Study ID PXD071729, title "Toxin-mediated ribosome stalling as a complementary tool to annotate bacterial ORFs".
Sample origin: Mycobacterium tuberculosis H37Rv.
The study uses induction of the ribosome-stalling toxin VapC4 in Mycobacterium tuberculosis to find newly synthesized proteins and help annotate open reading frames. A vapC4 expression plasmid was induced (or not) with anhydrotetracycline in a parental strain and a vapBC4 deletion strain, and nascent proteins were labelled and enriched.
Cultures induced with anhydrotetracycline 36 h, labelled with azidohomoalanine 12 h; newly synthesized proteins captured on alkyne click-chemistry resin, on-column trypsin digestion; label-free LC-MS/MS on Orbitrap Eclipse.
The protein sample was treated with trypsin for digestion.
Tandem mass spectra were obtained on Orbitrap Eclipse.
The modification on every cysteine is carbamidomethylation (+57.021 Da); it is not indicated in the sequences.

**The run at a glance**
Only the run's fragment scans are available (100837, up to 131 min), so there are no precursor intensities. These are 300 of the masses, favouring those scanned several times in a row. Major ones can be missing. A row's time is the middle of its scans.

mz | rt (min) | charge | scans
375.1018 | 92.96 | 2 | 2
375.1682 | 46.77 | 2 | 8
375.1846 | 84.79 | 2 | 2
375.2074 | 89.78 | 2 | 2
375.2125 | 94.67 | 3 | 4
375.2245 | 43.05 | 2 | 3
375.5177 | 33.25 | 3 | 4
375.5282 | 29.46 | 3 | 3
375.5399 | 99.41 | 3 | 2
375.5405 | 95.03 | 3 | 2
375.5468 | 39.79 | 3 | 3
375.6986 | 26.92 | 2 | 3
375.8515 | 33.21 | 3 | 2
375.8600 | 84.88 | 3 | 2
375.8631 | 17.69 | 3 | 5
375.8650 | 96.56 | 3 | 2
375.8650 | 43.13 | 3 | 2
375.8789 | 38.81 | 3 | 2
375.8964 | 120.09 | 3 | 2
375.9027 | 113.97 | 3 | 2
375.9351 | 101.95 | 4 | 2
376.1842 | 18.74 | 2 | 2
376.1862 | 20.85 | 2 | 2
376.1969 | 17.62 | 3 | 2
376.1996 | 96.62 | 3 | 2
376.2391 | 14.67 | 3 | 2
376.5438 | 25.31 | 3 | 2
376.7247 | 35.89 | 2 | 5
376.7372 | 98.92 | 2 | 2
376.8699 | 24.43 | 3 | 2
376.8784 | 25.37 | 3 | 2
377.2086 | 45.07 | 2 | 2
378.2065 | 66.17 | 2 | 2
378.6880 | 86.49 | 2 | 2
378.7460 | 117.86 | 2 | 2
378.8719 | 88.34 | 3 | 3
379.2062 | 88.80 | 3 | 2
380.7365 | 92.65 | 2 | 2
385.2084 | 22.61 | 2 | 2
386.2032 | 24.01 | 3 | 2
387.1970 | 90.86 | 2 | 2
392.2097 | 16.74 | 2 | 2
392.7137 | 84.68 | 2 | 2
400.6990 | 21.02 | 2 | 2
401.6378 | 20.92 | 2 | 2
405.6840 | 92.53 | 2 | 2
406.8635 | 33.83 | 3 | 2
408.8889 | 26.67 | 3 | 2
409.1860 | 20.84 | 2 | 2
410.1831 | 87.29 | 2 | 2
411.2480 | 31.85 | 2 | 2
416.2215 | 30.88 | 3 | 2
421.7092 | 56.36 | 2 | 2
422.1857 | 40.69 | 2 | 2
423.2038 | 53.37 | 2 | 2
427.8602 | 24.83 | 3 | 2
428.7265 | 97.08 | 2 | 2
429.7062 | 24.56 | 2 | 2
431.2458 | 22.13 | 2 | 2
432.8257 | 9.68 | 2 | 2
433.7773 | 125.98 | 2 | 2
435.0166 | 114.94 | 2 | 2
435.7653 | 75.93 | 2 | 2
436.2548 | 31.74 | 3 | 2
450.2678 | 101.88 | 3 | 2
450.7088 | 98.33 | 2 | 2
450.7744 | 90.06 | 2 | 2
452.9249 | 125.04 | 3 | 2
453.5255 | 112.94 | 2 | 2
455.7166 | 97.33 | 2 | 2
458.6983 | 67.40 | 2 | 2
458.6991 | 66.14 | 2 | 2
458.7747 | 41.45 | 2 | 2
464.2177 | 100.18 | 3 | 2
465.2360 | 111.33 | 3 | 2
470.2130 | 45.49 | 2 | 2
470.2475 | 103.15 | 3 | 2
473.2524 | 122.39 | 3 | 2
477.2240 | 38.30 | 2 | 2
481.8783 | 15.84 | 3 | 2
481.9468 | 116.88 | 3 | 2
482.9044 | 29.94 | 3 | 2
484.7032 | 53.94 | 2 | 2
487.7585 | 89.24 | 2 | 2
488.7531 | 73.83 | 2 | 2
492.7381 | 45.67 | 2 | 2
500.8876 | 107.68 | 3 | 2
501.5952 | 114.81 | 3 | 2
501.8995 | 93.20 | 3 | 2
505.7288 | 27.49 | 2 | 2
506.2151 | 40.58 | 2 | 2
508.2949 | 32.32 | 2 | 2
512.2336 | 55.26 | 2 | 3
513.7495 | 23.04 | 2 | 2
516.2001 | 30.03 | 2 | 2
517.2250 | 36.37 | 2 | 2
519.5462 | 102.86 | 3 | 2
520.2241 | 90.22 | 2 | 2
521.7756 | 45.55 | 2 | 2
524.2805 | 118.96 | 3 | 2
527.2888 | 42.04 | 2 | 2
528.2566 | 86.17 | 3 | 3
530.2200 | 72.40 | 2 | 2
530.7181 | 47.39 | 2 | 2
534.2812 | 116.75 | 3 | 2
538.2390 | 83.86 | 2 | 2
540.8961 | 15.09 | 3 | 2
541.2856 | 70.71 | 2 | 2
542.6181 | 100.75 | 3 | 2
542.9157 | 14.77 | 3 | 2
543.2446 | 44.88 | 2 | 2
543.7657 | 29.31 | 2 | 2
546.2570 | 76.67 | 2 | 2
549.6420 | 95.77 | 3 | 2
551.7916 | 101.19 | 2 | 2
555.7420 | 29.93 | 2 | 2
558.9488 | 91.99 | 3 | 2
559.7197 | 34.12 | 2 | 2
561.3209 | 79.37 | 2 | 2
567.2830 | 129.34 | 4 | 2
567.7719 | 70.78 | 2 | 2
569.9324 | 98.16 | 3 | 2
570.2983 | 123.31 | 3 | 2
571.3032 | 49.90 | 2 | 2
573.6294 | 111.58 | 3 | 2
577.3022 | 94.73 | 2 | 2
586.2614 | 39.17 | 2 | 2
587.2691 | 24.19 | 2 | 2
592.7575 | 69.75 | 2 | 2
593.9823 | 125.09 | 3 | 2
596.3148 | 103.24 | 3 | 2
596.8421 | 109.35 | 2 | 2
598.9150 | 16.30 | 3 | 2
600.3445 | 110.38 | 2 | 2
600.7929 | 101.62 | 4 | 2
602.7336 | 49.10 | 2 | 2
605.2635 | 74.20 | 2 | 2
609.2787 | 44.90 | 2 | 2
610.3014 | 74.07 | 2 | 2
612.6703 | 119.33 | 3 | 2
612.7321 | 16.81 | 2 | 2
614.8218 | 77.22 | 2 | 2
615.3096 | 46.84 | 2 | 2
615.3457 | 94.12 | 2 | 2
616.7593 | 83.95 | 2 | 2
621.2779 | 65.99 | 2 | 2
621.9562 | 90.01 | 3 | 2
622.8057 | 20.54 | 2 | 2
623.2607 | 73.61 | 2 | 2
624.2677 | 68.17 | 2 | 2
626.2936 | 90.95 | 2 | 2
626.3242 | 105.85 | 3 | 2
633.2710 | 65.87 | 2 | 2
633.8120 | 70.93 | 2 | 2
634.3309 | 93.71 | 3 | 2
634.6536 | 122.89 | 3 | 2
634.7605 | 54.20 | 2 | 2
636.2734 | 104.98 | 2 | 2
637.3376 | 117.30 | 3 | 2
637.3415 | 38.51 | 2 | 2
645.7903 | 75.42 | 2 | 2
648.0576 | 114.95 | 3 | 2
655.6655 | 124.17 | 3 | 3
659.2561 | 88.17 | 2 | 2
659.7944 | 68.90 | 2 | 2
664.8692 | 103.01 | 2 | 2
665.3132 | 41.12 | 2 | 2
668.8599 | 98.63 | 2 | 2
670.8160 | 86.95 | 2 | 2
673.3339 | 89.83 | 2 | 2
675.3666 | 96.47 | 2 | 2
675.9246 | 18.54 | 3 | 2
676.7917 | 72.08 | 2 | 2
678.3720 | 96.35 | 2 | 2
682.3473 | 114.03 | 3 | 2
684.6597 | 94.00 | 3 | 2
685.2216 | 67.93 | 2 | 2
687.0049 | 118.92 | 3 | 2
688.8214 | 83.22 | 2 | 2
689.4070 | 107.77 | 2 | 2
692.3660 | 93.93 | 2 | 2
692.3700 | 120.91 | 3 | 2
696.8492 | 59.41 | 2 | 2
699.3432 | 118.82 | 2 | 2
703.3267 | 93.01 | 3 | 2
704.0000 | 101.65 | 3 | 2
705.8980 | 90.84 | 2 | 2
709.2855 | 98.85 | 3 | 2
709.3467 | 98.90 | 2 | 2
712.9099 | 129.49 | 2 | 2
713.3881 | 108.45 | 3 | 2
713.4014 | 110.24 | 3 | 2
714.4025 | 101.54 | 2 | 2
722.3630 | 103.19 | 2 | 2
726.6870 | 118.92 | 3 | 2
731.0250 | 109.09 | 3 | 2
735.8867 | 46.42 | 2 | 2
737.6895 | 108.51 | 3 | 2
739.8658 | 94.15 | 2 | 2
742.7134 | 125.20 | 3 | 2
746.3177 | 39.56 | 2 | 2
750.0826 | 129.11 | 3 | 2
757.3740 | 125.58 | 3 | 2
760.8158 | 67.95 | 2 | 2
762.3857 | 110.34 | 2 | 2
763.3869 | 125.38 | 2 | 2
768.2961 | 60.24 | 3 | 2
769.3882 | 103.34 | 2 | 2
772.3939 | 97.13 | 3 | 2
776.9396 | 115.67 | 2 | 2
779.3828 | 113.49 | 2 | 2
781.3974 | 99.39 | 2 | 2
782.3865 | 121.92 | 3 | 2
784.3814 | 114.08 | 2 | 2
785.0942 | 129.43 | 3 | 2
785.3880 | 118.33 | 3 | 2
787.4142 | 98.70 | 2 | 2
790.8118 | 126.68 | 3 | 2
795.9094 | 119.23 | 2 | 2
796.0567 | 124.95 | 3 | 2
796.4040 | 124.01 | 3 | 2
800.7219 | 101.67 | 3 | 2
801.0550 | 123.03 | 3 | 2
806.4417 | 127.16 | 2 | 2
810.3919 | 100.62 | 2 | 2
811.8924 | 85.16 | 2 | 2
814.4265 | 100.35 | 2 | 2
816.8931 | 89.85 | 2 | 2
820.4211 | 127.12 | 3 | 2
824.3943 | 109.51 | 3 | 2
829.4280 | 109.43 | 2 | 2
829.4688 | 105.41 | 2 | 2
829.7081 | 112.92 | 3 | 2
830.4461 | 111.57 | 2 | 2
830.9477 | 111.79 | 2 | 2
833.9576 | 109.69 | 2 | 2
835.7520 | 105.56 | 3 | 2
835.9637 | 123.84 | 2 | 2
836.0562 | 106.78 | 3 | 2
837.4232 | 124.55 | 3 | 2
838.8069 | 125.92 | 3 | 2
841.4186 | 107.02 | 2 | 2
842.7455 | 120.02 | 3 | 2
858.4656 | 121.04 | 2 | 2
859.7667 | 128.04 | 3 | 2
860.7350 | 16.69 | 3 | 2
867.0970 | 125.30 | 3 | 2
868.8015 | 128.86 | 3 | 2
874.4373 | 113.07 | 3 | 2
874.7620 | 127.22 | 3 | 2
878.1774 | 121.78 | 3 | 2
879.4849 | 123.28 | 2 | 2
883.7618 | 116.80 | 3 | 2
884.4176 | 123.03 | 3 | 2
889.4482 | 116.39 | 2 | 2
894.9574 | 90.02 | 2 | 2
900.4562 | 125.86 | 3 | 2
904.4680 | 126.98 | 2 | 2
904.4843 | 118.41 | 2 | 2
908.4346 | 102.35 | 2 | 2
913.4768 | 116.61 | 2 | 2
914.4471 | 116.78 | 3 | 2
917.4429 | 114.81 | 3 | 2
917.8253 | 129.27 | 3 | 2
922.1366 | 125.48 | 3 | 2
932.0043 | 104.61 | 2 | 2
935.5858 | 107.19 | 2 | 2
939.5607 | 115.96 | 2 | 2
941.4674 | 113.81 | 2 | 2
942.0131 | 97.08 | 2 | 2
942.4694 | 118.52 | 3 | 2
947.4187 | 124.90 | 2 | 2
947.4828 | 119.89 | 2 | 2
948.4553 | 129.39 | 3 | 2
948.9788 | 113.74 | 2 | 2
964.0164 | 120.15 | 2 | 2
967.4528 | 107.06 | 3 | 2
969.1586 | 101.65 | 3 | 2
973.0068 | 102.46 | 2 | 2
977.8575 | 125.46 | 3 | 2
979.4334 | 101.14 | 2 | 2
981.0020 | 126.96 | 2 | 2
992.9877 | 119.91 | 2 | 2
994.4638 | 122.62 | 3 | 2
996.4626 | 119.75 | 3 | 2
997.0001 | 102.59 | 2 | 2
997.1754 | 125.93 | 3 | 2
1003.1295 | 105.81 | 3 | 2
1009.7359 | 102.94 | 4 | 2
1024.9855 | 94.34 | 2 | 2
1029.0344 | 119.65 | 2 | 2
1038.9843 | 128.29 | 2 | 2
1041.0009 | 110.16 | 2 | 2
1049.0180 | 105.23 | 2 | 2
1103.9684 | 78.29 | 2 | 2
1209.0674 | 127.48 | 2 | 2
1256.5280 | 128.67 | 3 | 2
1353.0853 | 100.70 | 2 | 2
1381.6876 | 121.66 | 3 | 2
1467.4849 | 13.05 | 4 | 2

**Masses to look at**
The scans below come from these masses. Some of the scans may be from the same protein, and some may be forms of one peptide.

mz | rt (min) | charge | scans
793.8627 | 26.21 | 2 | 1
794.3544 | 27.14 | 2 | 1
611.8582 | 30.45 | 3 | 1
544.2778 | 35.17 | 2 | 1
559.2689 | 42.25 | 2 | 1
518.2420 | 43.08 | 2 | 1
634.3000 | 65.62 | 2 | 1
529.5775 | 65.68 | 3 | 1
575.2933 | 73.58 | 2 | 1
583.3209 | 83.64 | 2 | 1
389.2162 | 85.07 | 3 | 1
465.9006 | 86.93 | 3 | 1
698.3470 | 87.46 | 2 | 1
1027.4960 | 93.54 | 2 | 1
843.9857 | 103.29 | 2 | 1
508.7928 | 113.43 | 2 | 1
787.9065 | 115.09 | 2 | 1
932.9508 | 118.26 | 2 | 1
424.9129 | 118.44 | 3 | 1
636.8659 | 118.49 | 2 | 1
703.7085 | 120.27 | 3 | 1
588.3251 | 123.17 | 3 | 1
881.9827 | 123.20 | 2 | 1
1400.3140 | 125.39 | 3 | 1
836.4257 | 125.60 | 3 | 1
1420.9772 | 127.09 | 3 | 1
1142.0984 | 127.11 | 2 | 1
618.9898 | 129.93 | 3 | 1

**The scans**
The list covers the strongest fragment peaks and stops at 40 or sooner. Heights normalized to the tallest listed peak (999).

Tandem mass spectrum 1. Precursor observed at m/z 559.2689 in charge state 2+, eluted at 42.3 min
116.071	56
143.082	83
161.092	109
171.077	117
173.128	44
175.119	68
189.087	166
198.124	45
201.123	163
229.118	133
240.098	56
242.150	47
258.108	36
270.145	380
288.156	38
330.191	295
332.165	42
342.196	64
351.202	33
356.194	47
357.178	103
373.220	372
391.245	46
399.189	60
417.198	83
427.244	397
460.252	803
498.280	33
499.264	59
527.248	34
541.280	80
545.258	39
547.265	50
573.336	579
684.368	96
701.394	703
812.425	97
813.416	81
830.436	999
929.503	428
Possible peptides:
  DIDAGVPM[Oxidation]QR, 0.90
From: Protein Rv1367c (Rv1367c, P9WLZ3)
Annotation: y1 (175.119); a2 (201.123); b2 (229.118); y4 (547.265)
Likely interfering peptide: STVEQLSPTR (2+), giving b2 (189.087); b3 (288.156); y3 (373.220); b4 (417.198); y4 (460.252); b5 (545.258); y5 (573.336); y6 (701.394); y7 (830.436); y8 (929.503)

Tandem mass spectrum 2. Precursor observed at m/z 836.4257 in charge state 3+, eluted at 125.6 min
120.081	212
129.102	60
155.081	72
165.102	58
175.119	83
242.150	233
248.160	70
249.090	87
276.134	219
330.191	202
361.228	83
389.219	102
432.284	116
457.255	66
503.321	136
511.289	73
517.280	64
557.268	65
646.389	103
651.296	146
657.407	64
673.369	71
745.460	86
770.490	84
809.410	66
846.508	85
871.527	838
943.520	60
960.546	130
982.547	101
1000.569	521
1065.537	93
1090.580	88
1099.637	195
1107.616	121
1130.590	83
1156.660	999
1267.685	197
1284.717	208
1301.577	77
Possible peptides:
  TM[Oxidation]IQARPEDAGDVFNTVETIKR, 0.90
From: Probable fatty oxidation protein FadB (fadB, O53872)
Annotation: imm(F) (120.081); y1 (175.119); b2 (249.090); y5 (646.389); b12++ (651.296); y6 (745.460); y7 (846.508); y8-NH3 (943.520); y8 (960.546); b10-CH4SO (1065.537); y9-NH3 (1090.580); y9 (1107.616); b12 (1301.577)
Likely interfering peptide: AGIFQGVEPSAIAALTK (2+), giving b3 (242.150); y2 (248.160); b4 (389.219); y4 (432.284); y5 (503.321); b5 (517.280); b7 (673.369); y9 (871.527); y10 (1000.569); y11 (1099.637); y12 (1156.660); y13 (1284.717)

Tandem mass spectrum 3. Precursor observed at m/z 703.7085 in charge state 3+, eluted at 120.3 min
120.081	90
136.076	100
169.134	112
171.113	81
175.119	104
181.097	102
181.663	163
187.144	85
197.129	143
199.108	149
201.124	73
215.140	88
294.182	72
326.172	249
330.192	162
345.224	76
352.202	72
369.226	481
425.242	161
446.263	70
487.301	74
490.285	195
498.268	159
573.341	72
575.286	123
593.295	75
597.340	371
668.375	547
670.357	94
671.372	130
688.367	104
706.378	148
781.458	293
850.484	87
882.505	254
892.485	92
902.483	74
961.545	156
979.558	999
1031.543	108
Possible peptides:
  [Acetyl]-VSVYGSVTSRRASGSLDAVR, 0.60
From: Uncharacterized protein (ERS007739_04283, A0A916LEL8), if the peptide is right
Annotation: imm(Y) (136.076); y1 (175.119); a2 (201.124); y3 (345.224); y5 (573.341); y13++ (688.367); y10 (1031.543)
Likely interfering peptide: LTSYGALPVEVPTIAVEPPR (3+), giving b2 (215.140); y3 (369.226); y4 (498.268); b6 (593.295); y6 (668.375); b7 (706.378); y7 (781.458); y8 (882.505); y9 (979.558)

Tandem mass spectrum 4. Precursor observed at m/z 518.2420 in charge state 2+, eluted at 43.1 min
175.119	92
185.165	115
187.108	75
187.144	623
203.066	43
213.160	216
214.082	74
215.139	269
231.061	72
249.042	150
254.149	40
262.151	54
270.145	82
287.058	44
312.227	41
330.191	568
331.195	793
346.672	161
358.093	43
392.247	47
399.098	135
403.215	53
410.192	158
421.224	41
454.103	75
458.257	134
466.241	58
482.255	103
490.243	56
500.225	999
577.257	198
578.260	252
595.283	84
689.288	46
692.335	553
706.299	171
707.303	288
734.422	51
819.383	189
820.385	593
Possible peptides:
  DDLPEQYR, 0.99
From: Thioredoxin-like reductase Rv2466c (Rv2466c, O53193)
Annotation: y1 (175.119); a2 (203.066); b2 (231.061); y5++ (346.672); y6++ (403.215); y3 (466.241); y4-NH3 (578.260); y4 (595.283); y5 (692.335)

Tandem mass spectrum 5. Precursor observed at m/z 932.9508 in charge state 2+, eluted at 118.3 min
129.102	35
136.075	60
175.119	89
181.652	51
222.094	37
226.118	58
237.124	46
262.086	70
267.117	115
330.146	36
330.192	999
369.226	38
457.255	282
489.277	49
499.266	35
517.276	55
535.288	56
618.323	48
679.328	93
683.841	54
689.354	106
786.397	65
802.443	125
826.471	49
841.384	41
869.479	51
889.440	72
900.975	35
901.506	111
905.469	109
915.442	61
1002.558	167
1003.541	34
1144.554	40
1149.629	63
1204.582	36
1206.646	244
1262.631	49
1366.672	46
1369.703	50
Possible peptides:
  MYSNYGFTVLAESVQR, 0.99
From: Conserved protein (Rv2257c, O53531)
Annotation: imm(Y) (136.075); y1 (175.119); a2 (267.117); y4 (489.277); y5 (618.323); y6 (689.354); y7 (802.443); y8 (901.506); y9 (1002.558); y10 (1149.629); y11 (1206.646); y12 (1369.703)

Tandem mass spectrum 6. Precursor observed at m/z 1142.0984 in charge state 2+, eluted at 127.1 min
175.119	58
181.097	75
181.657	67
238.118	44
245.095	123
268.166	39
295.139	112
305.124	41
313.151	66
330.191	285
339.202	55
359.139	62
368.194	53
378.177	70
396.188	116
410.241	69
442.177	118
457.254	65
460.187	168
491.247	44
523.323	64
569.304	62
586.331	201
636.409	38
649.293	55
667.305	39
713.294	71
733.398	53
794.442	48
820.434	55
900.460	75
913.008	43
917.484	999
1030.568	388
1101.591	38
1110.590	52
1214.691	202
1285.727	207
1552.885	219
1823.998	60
Possible peptides:
  M[Oxidation]PGGTPSSPGLAAILPSFPSNLR, 0.99
From: Probable fatty oxidation protein FadB (fadB, O53872)
Annotation: y1 (175.119); b2-CH4SO (181.097); b3-CH4SO (238.118); b2 (245.095); int. PGL (268.166); b4-CH4SO (295.139); int. PGGT (313.151); int. PGLA (339.202); b4 (359.139); b5-CH4SO (396.188); int. PGLAA (410.241); b5-H2O (442.177); b5 (460.187); int. PGLAAI (523.323); y5-NH3 (569.304); y5 (586.331); b8-CH4SO (667.305); b8-H2O (713.294); y6 (733.398); y7 (820.434); y8-NH3 (900.460); y8 (917.484); y9 (1030.568); y11 (1214.691); y12 (1285.727); y15 (1552.885); y18 (1823.998)

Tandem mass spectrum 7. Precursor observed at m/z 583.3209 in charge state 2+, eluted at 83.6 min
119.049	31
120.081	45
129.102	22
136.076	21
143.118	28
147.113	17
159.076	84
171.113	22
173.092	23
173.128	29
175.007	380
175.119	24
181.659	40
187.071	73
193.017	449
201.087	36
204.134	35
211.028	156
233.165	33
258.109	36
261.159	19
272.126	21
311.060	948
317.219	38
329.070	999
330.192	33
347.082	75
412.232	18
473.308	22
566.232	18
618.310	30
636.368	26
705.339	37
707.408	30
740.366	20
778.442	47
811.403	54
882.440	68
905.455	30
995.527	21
Possible peptides:
  VAIAAEQAHGAK, 0.90
From: Thioredoxin-like reductase Rv2466c (Rv2466c, O53193)
Annotation: y1-H2O (129.102); a2 (143.118); y1 (147.113); b2 (171.113); y4 (412.232); y7 (740.366); y8 (811.403); y9 (882.440); y10 (995.527)
Likely interfering peptide: DAAEAAYGVIGK (2+), giving b2 (187.071); y2 (204.134); b3 (258.109); y3 (317.219); y5 (473.308); y6 (636.368); y7 (707.408); y8 (778.442)

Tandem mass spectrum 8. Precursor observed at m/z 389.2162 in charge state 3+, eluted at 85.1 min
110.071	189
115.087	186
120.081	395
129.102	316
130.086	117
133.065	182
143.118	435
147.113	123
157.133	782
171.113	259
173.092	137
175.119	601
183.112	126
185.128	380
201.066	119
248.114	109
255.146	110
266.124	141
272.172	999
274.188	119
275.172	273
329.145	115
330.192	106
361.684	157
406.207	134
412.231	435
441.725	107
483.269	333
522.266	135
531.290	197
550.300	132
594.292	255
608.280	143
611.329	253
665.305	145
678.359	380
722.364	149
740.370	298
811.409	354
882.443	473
The same neutral mass as scan 7, in a different charge state. The peaks in common include scan 7's b2, y1, y4, y7, y8 and y9.
Possible peptides:
  VAIAAEQAHGAK, 0.99
From: Thioredoxin-like reductase Rv2466c (Rv2466c, O53193)
Annotation: imm(H) (110.071); y1-H2O (129.102); y1-NH3 (130.086); a2 (143.118); y1 (147.113); int. AI-CO (157.133); b2 (171.113); int. AI (185.128); int. AHG (266.124); y3 (275.172); int. AEQ (329.145); y7-H2O++ (361.684); y8++ (406.207); y4 (412.231); y9++ (441.725); y5 (483.269); y6-NH3 (594.292); y6 (611.329); y7-H2O (722.364); y7 (740.370); y8 (811.409); y9 (882.443)

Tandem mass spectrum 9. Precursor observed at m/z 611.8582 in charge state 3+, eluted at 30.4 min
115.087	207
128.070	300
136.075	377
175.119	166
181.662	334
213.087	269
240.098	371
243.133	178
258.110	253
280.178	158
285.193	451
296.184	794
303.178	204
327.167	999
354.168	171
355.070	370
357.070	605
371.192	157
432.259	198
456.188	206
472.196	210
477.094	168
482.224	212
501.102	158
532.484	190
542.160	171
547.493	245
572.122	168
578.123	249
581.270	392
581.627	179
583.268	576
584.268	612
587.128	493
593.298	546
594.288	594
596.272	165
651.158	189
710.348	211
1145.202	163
Possible peptides: no reliable match

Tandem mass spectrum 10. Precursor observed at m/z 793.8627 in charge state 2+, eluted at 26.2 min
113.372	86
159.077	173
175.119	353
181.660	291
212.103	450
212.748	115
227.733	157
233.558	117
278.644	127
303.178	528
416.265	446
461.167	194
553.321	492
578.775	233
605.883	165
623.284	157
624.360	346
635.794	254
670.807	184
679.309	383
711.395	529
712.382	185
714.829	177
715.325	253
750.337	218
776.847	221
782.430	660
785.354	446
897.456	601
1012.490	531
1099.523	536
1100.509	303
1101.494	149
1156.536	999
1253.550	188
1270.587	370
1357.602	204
Possible peptides:
  ASASNGSDDASAHIQR, 0.99
From: Carboxylesterase Culp1 (cut7, P9WP43)
Annotation: b2 (159.077); y1 (175.119); b3-H2O (212.103); y2 (303.178); y3 (416.265); y4 (553.321); y11++ (578.775); y5 (624.360); y12++ (635.794); y13++ (679.309); y6 (711.395); y14++ (714.829); y14++ iso1 (715.325); y7 (782.430); prec-NH3++ (785.354); y8 (897.456); y9 (1012.490); y10 (1099.523); y11 (1156.536); y12-NH3 (1253.550); y12 (1270.587); y13 (1357.602)

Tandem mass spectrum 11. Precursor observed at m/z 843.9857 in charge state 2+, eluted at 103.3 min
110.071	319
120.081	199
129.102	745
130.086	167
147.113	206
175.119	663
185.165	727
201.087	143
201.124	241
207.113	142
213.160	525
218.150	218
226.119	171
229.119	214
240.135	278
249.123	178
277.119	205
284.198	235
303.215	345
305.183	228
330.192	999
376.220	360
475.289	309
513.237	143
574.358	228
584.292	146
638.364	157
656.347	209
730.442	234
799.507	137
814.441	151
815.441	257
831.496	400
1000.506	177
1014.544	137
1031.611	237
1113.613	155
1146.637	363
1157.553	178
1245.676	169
Possible peptides:
  LVAEKDSITGVVVASAK, 0.99
From: Probable fatty oxidation protein FadB (fadB, O53872)
Annotation: y1-H2O (129.102); y1-NH3 (130.086); y1 (147.113); a2 (185.165); int. AE (201.087); y2-NH3 (201.124); b2 (213.160); y2 (218.150); b3 (284.198); y3 (305.183); y4 (376.220); y5 (475.289); y6 (574.358); y8 (730.442); y9 (831.496); b10 (1014.544); y11 (1031.611); b11 (1113.613); y12 (1146.637)

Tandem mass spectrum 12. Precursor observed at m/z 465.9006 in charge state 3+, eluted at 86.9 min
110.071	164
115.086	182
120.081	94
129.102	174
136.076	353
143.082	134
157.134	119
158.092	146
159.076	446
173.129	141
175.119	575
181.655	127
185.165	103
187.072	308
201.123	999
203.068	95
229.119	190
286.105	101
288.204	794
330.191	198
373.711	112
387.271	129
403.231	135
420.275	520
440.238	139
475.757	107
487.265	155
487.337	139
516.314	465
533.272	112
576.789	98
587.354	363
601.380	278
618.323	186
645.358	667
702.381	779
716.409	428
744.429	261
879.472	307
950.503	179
Possible peptides:
  AATSDAYDNALRK, 0.99
From: Thioredoxin-like reductase Rv2466c (Rv2466c, O53193)
Annotation: a2 (115.086); y1-H2O (129.102); imm(Y) (136.076); b2 (143.082); y7++ (440.238); y8++ (475.757); y4 (487.337); y9++ (533.272); y10++ (576.789); y5 (601.380); y6 (716.409); y7 (879.472); y8 (950.503)

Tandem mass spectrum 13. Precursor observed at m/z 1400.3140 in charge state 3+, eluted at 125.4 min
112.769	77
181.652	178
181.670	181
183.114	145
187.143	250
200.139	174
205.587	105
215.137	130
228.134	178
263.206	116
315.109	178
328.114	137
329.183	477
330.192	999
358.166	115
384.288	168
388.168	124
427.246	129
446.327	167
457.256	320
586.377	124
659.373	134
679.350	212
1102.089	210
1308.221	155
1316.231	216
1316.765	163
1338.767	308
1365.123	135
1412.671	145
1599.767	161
Possible peptides:
  TINLCAPDDPICTGGGNIMAHVSYVQSGMTSQAATFAANR isolated at M+2, 0.35
  TINLCAPDDPICTGGGN[Deamidated]IMAHVSYVQSGMTSQAATFAANR isolated at M+1, 0.15
  TINLCAPDDPICTGGGNIMAHVSYVQ[Deamidated]SGMTSQAATFAANR isolated at M+1, 0.05
From: Carboxylesterase Culp1 (cut7, P9WP43), if the peptide is right
Annotation, taking the likeliest candidate: a2 (187.143); b2 (215.137); b3 (329.183); y6 (679.350); y14 (1412.671)

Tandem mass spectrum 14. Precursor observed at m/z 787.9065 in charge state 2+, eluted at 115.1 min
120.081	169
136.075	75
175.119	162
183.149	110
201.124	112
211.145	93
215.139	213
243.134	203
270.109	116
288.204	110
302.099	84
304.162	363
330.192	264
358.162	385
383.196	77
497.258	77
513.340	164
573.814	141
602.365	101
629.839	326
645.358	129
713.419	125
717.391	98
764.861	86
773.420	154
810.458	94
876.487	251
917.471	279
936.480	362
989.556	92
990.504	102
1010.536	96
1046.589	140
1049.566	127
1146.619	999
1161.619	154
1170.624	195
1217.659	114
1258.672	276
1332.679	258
Possible peptides:
  IEDAPLYQIIDER, 0.99
From: Protein Rv1367c (Rv1367c, P9WLZ3)
Annotation: imm(Y) (136.075); y1 (175.119); int. PL-CO (183.149); int. PL (211.145); a2 (215.139); b2 (243.134); y2 (304.162); b3 (358.162); y9++ (573.814); y5 (645.358); y6 (773.420); y7 (936.480); y8 (1049.566); y9 (1146.619); y10 (1217.659); y11 (1332.679)
Likely interfering peptide: FGIPDGLYAEPVAVK (2+), giving y5 (513.340); y7 (713.419); y8 (876.487); y10 (1046.589); y11 (1161.619); y12 (1258.672)

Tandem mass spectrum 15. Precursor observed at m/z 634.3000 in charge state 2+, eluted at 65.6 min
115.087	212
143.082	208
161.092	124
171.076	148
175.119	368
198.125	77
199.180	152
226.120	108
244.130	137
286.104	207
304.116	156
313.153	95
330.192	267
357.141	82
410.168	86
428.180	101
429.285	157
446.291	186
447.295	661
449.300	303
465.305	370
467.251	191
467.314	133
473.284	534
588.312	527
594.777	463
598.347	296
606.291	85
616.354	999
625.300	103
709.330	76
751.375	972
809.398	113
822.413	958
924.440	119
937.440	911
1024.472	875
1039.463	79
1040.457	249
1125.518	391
Compared with scan 12, this peptide measures about 128.09 Da lighter. Recurring here: scan 12's b2. Moved by the same mass: scan 12's y5 to 473.284 (y4 here), y6 to 588.312 (y5 here), y7 to 751.375 (y6 here), y8 to 822.413 (y7 here).
Possible peptides:
  AATSDAYDNALR, 0.99
From: Thioredoxin-like reductase Rv2466c (Rv2466c, O53193)
Annotation: a2 (115.087); b2 (143.082); y1 (175.119); b3-H2O (226.120); b3 (244.130); int. TSD-H2O (286.104); int. TSD (304.116); b4-H2O (313.153); b5-H2O (428.180); y4 (473.284); y5 (588.312); prec-H2O++ (625.300); y6 (751.375); y7 (822.413); y8 (937.440); y9 (1024.472); y10 (1125.518)

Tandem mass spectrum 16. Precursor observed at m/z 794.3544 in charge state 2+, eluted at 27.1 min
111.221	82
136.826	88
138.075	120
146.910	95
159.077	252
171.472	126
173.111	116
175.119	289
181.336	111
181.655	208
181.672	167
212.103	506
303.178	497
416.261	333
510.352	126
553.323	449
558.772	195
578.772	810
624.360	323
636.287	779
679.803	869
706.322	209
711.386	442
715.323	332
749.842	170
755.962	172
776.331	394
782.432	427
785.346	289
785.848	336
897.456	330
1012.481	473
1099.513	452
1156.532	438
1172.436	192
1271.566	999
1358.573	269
Relative to scan 10, this peptide measures about 0.98 Da heavier. The peaks in common include that scan's y5, y6, y7, y8, y9, y10, y11 and y11++. Moved by the same mass, divided by the ion's charge: that scan's y12 to 1271.566, y12++ to 636.287, y13++ to 679.803, y14++ to 715.323.
Possible peptides:
  ASASN[Deamidated]GSDDASAHIQR, 0.99
From: Carboxylesterase Culp1 (cut7, P9WP43)
Annotation: b2 (159.077); y1 (175.119); b3-H2O (212.103); y2 (303.178); y3 (416.261); y4 (553.323); y11++ (578.772); y5 (624.360); y12++ (636.287); y13++ (679.803); y14-H2O++ (706.322); y6 (711.386); y14++ (715.323); y15-H2O++ (749.842); y7 (782.432); prec-H2O++ (785.346); prec-NH3++ (785.848); y8 (897.456); y9 (1012.481); y10 (1099.513); y11 (1156.532); b13 (1172.436); y12 (1271.566)

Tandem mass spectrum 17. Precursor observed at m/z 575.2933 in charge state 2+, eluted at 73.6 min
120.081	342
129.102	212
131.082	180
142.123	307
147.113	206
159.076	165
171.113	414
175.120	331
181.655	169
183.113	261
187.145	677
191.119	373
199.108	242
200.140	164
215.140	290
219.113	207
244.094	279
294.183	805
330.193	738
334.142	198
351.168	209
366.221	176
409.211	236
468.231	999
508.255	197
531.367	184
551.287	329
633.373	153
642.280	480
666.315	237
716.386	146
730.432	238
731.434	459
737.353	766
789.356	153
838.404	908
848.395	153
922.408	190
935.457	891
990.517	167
Possible peptides:
  ITPTADAADFK, 0.99
From: Probable fatty oxidation protein FadB (fadB, O53872)
Annotation: imm(F) (120.081); y1-H2O (129.102); y1 (147.113); int. TP-CO (171.113); a2 (187.145); int. TP (199.108); b2 (215.140); y2 (294.183); int. ADF (334.142); y3 (409.211); y9++ (468.231); y5 (551.287); y6 (666.315); y7 (737.353); y8 (838.404); y9 (935.457)

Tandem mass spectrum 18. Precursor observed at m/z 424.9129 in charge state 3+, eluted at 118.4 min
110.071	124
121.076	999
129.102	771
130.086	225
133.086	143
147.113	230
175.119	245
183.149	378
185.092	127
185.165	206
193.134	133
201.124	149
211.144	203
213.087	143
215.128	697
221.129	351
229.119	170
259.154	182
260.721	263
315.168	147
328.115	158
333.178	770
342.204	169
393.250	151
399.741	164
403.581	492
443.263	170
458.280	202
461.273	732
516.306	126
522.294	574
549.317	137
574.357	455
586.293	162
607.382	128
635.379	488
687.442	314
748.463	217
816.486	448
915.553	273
Possible peptides:
  M[Oxidation]PLVEIIKGEK, 0.99
From: Probable fatty oxidation protein FadB (fadB, O53872)
Annotation: y1-H2O (129.102); y1-NH3 (130.086); y1 (147.113); y3-H2O (315.168); y3 (333.178); int. LVE (342.204); b4-CH4SO (393.250); y7-H2O++ (399.741); prec-CH4SO+++ (403.581); y4-H2O (443.263); y8++ (458.280); y4 (461.273); b5-CH4SO (522.294); y5 (574.357); b5 (586.293); b6-CH4SO (635.379); y6 (687.442); b7-CH4SO (748.463); y7 (816.486); y8 (915.553)

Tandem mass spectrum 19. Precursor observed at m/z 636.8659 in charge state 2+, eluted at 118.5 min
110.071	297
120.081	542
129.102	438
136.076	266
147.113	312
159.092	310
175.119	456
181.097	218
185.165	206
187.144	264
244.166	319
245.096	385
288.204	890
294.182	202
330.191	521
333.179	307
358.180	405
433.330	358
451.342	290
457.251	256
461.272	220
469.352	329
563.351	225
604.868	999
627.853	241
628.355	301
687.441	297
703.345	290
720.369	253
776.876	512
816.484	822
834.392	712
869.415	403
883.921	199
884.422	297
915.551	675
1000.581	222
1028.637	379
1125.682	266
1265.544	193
Same neutral mass as scan 18, at another charge and at about the same time. Recurring here: scan 18's y1, y3, y4, y6, y7 and y8.
Possible peptides:
  M[Oxidation]PLVEIIKGEK, 0.99
From: Probable fatty oxidation protein FadB (fadB, O53872)
Annotation: y1-H2O (129.102); y1 (147.113); b2-CH4SO (181.097); b2 (245.096); b3-CH4SO (294.182); y3 (333.179); b3 (358.180); b4 (457.251); y4 (461.272); y10++ (563.351); prec-CH4SO++ (604.868); prec-NH3++ (628.355); y6 (687.441); y7 (816.484); y8 (915.551); y9 (1028.637); y10 (1125.682)

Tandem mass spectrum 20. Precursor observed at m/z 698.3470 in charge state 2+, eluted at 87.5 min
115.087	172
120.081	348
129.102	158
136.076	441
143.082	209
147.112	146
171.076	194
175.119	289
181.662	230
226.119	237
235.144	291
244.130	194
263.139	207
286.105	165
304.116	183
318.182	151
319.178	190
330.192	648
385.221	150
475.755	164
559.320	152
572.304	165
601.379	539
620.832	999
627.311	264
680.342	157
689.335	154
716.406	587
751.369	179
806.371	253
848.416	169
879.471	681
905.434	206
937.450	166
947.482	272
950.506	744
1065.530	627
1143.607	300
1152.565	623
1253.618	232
Same neutral mass as scan 12, at another charge. Recurring here: scan 12's b2, y5, y6, y7, y8 and y8++.
Possible peptides:
  AATSDAYDNALRK, 0.99
From: Thioredoxin-like reductase Rv2466c (Rv2466c, O53193)
Annotation: a2 (115.087); y1-H2O (129.102); imm(Y) (136.076); b2 (143.082); y1 (147.112); b3-H2O (226.119); b3 (244.130); int. TSD-H2O (286.105); int. TSD (304.116); y8++ (475.755); y5 (601.379); y11++ (627.311); y6 (716.406); y7 (879.471); y8 (950.506); y9 (1065.530); y10 (1152.565); y11 (1253.618)

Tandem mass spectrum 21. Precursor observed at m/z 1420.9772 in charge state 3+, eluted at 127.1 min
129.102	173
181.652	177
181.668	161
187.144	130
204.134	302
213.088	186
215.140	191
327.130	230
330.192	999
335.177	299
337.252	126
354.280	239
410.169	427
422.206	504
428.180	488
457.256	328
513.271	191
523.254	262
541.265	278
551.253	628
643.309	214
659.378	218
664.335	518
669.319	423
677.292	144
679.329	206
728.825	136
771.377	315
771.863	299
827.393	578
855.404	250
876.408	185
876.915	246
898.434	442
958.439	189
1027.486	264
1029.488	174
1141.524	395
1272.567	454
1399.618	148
Possible peptides:
  PDNTIQWDKDADGIVTLTMDDPSGSTNVMNEAYIESMGK isolated at M+2, 0.85
  PDNTIQWDKDADGIVTLTMDDPSGSTN[Deamidated]VMNEAYIESMGK isolated at M+1, 0.05
From: Probable fatty oxidation protein FadB (fadB, O53872)
Annotation, taking the likeliest candidate: y1-H2O (129.102); int. TI-CO (187.144); y2 (204.134); b2 (213.088); int. TI (215.140); b3 (327.130); y3 (335.177); b4-H2O (410.169); y4 (422.206); b4 (428.180); a5 (513.271); b5-H2O (523.254); b5 (541.265); y5 (551.253); y6 (664.335); b6 (669.319); b13++ (728.825); y7 (827.393); b7 (855.404); b16-H2O++ (876.408); b16-NH3++ (876.915); y8 (898.434); y9 (1027.486); y10 (1141.524); y11 (1272.567); b12 (1399.618)

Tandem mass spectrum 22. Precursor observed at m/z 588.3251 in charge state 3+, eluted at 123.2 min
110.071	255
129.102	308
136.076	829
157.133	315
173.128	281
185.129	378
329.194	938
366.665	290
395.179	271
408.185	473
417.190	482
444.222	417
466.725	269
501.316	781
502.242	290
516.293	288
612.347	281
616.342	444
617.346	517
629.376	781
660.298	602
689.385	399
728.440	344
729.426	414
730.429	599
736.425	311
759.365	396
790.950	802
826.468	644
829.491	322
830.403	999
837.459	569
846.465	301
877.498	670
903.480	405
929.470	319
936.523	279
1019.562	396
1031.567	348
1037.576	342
Possible peptides:
  AGYEVVLKDVSLEAAAK, 0.90
From: Probable fatty oxidation protein FadB (fadB, O53872)
Annotation: y1-H2O (129.102); imm(Y) (136.076); y10++ (516.293); y7 (689.385); y14++ (736.425); y16-H2O++ (837.459); y16++ (846.465); y9 (903.480); y10 (1031.567)
Likely interfering peptide: LAGLRPNDVTVQGVLGR (3+), giving b2 (185.129); y5 (501.316); y6 (629.376); y7 (728.440); y8 (829.491); b9 (936.523); b10 (1037.576)

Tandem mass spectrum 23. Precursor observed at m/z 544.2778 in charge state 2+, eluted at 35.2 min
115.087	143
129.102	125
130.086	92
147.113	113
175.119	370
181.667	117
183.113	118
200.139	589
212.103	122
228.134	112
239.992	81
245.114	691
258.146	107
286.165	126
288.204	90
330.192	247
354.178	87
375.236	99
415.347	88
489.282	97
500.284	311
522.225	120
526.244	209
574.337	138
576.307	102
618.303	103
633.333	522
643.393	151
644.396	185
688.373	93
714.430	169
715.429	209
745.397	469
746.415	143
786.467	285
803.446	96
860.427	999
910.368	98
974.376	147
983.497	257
Possible peptides:
  NLDGNQASIR, 0.99
From: Protein Rv1367c (Rv1367c, P9WLZ3)
Annotation: y1 (175.119); a2 (200.139); b2 (228.134); y2 (288.204); y3 (375.236); y5 (574.337); y6 (688.373); y7 (745.397); y8 (860.427)

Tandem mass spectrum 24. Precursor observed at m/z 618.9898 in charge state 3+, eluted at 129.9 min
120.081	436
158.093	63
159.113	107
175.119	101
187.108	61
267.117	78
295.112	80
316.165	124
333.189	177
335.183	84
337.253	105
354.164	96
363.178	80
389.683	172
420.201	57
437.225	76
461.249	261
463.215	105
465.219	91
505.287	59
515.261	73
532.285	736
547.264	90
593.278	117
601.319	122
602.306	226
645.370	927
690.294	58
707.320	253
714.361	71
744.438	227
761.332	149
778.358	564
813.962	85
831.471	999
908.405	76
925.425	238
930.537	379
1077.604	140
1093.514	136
Possible peptides:
  M[Oxidation]FGIQNAFVSVLAQGTR, 0.99
From: Probable fatty oxidation protein FadB (fadB, O53872)
Annotation: imm(F) (120.081); y1-NH3 (158.093); int. VS-CO (159.113); y1 (175.119); int. VS (187.108); a2 (267.117); b2 (295.112); y3-NH3 (316.165); y3 (333.189); a4 (437.225); y4 (461.249); b4 (465.219); y5-NH3 (515.261); y5 (532.285); b5 (593.278); y6 (645.370); b6-NH3 (690.294); b6 (707.320); b7-CH4SO (714.361); y7 (744.438); b7-NH3 (761.332); b7 (778.358); y8 (831.471); b8-NH3 (908.405); b8 (925.425); y9 (930.537); y10 (1077.604); b10-H2O (1093.514)

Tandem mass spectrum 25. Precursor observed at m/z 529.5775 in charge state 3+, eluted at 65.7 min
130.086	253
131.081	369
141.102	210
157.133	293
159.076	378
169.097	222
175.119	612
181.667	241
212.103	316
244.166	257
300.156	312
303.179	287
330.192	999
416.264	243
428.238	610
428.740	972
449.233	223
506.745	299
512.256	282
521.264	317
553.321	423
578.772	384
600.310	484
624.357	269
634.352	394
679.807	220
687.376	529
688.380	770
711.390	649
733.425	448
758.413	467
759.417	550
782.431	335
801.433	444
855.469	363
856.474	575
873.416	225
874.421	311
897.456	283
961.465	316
The same neutral mass as scan 10, in a different charge state, but 39 min later. Recurring here: that scan's y2, y3, y4, y5, y6, y7, y8 and y11++.
Possible peptides:
  ASASNGSDDASAHIQR, 0.99
From: Carboxylesterase Culp1 (cut7, P9WP43)
Annotation: a2 (131.081); b2 (159.076); y1 (175.119); b3-H2O (212.103); y2 (303.179); y3 (416.264); y8++ (449.233); y9++ (506.745); y4 (553.321); y11++ (578.772); y5 (624.357); y6 (711.390); y7 (782.431); y8 (897.456)
Likely interfering peptide: TTPAGAEALAR (2+), giving b3 (300.156); y7 (687.376); y8 (758.413); y9 (855.469)

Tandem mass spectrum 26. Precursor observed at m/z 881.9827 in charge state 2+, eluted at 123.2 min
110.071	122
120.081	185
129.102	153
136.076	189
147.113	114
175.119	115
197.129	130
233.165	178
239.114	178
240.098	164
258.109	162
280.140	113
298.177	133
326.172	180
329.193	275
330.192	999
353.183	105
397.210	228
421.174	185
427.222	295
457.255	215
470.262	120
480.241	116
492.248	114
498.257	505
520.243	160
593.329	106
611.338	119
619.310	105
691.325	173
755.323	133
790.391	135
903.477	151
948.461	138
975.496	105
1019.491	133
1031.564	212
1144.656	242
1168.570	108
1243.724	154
Possible peptides:
  AGYEVVLKDVSLEAAAK, 0.90
From: Probable fatty oxidation protein FadB (fadB, O53872)
Annotation: y1-H2O (129.102); imm(Y) (136.076); y1 (147.113); b4 (421.174); a5 (492.248); b5 (520.243); b6 (619.310); y9 (903.477); y10 (1031.564); y11 (1144.656); y12 (1243.724)

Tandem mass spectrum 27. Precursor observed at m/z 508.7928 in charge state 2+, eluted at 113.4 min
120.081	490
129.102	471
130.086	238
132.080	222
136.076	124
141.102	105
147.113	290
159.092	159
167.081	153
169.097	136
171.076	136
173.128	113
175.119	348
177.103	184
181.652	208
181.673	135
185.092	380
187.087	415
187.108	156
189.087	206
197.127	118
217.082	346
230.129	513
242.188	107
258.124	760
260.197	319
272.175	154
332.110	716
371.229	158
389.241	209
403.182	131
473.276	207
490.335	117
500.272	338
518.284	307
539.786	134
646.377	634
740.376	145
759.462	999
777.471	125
Possible peptides:
  AWIKEELK, 0.99
From: Probable fatty oxidation protein FadB (fadB, O53872)
Annotation: y1-H2O (129.102); y1-NH3 (130.086); y1 (147.113); imm(W) (159.092); a2 (230.129); y2-H2O (242.188); b2 (258.124); y2 (260.197); y3-H2O (371.229); y3 (389.241); y7++ (473.276); y4-H2O (500.272); y4 (518.284); y5 (646.377); y6 (759.462)

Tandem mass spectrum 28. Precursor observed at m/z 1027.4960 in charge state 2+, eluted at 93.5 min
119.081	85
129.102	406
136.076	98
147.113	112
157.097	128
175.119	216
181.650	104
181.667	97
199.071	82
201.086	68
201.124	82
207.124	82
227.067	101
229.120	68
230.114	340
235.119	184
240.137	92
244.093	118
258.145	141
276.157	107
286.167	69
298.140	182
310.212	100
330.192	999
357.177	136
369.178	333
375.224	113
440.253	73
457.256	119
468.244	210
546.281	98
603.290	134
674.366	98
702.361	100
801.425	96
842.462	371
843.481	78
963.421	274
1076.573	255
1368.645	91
Possible peptides:
  GVEDAGGTYQPHPAEAVVEK, 0.90
From: Probable fatty oxidation protein FadB (fadB, O53872)
Annotation: a2 (129.102); imm(Y) (136.076); y1 (147.113); b2 (157.097); int. DAG (244.093); a3 (258.145); y2 (276.157); int. PAE (298.140); int. PAEA (369.178); y3 (375.224); int. PAEAV (468.244); int. PHPAEA (603.290); y6 (674.366); y8 (842.462); y10 (1076.573)

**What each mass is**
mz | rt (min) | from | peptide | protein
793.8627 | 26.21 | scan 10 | ASASNGSDDASAHIQR | cut7
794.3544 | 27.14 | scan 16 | ASASN[Deamidated]GSDDASAHIQR | cut7
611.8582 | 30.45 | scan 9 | not assigned | -
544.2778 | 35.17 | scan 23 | NLDGNQASIR | Rv1367c
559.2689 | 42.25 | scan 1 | DIDAGVPM[Oxidation]QR | Rv1367c
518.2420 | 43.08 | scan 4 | DDLPEQYR | Rv2466c
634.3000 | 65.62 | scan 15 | AATSDAYDNALR | Rv2466c
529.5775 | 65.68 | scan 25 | ASASNGSDDASAHIQR | cut7
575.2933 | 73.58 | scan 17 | ITPTADAADFK | fadB
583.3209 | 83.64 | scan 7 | VAIAAEQAHGAK | Rv2466c
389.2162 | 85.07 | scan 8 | VAIAAEQAHGAK | Rv2466c
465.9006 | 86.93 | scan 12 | AATSDAYDNALRK | Rv2466c
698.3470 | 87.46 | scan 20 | AATSDAYDNALRK | Rv2466c
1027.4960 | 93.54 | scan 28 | GVEDAGGTYQPHPAEAVVEK | fadB
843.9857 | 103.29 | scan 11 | LVAEKDSITGVVVASAK | fadB
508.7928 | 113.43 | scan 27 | AWIKEELK | fadB
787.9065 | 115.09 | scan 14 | IEDAPLYQIIDER | Rv1367c
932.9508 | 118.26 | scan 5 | MYSNYGFTVLAESVQR | Conserved protein (O53531)
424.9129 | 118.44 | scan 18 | M[Oxidation]PLVEIIKGEK | fadB
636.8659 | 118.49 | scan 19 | M[Oxidation]PLVEIIKGEK | fadB
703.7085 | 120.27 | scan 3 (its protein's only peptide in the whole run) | [Acetyl]-VSVYGSVTSRRASGSLDAVR (uncertain) | Uncharacterized protein (A0A916LEL8), if the peptide is right (rests on one peptide)
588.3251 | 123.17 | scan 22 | AGYEVVLKDVSLEAAAK | fadB
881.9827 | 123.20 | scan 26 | AGYEVVLKDVSLEAAAK | fadB
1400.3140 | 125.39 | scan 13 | TINLCAPDDPICTGGGNIMAHVSYVQSGMTSQAATFAANR isolated at M+2 (only a guess) | cut7, if the peptide is right
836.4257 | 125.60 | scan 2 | TM[Oxidation]IQARPEDAGDVFNTVETIKR | fadB
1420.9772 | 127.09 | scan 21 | PDNTIQWDKDADGIVTLTMDDPSGSTNVMNEAYIESMGK isolated at M+2 | fadB
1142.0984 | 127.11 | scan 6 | M[Oxidation]PGGTPSSPGLAAILPSFPSNLR | fadB
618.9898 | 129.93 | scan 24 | M[Oxidation]FGIQNAFVSVLAQGTR | fadB

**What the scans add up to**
- Scans 1, 14 and 23: 3 peptides of Protein Rv1367c (Rv1367c, P9WLZ3). These scans cover residues 2-11, 42-51 and 185-197 of its 401 residues.
- Scans 2, 6, 11, 17, 18, 19, 21, 22, 24, 26, 27 and 28: 10 peptides of Probable fatty oxidation protein FadB (fadB, O53872). These scans cover residues 2-40, 45-61, 72-93, 159-175, 203-210, 228-250, 347-363, 393-403, 470-480 and 570-589 of its 720 residues.
- Scans 4, 7, 8, 12, 15 and 20: 4 peptides of Thioredoxin-like reductase Rv2466c (Rv2466c, O53193). These scans cover residues 55-62, 74-85 and 126-138 of its 207 residues.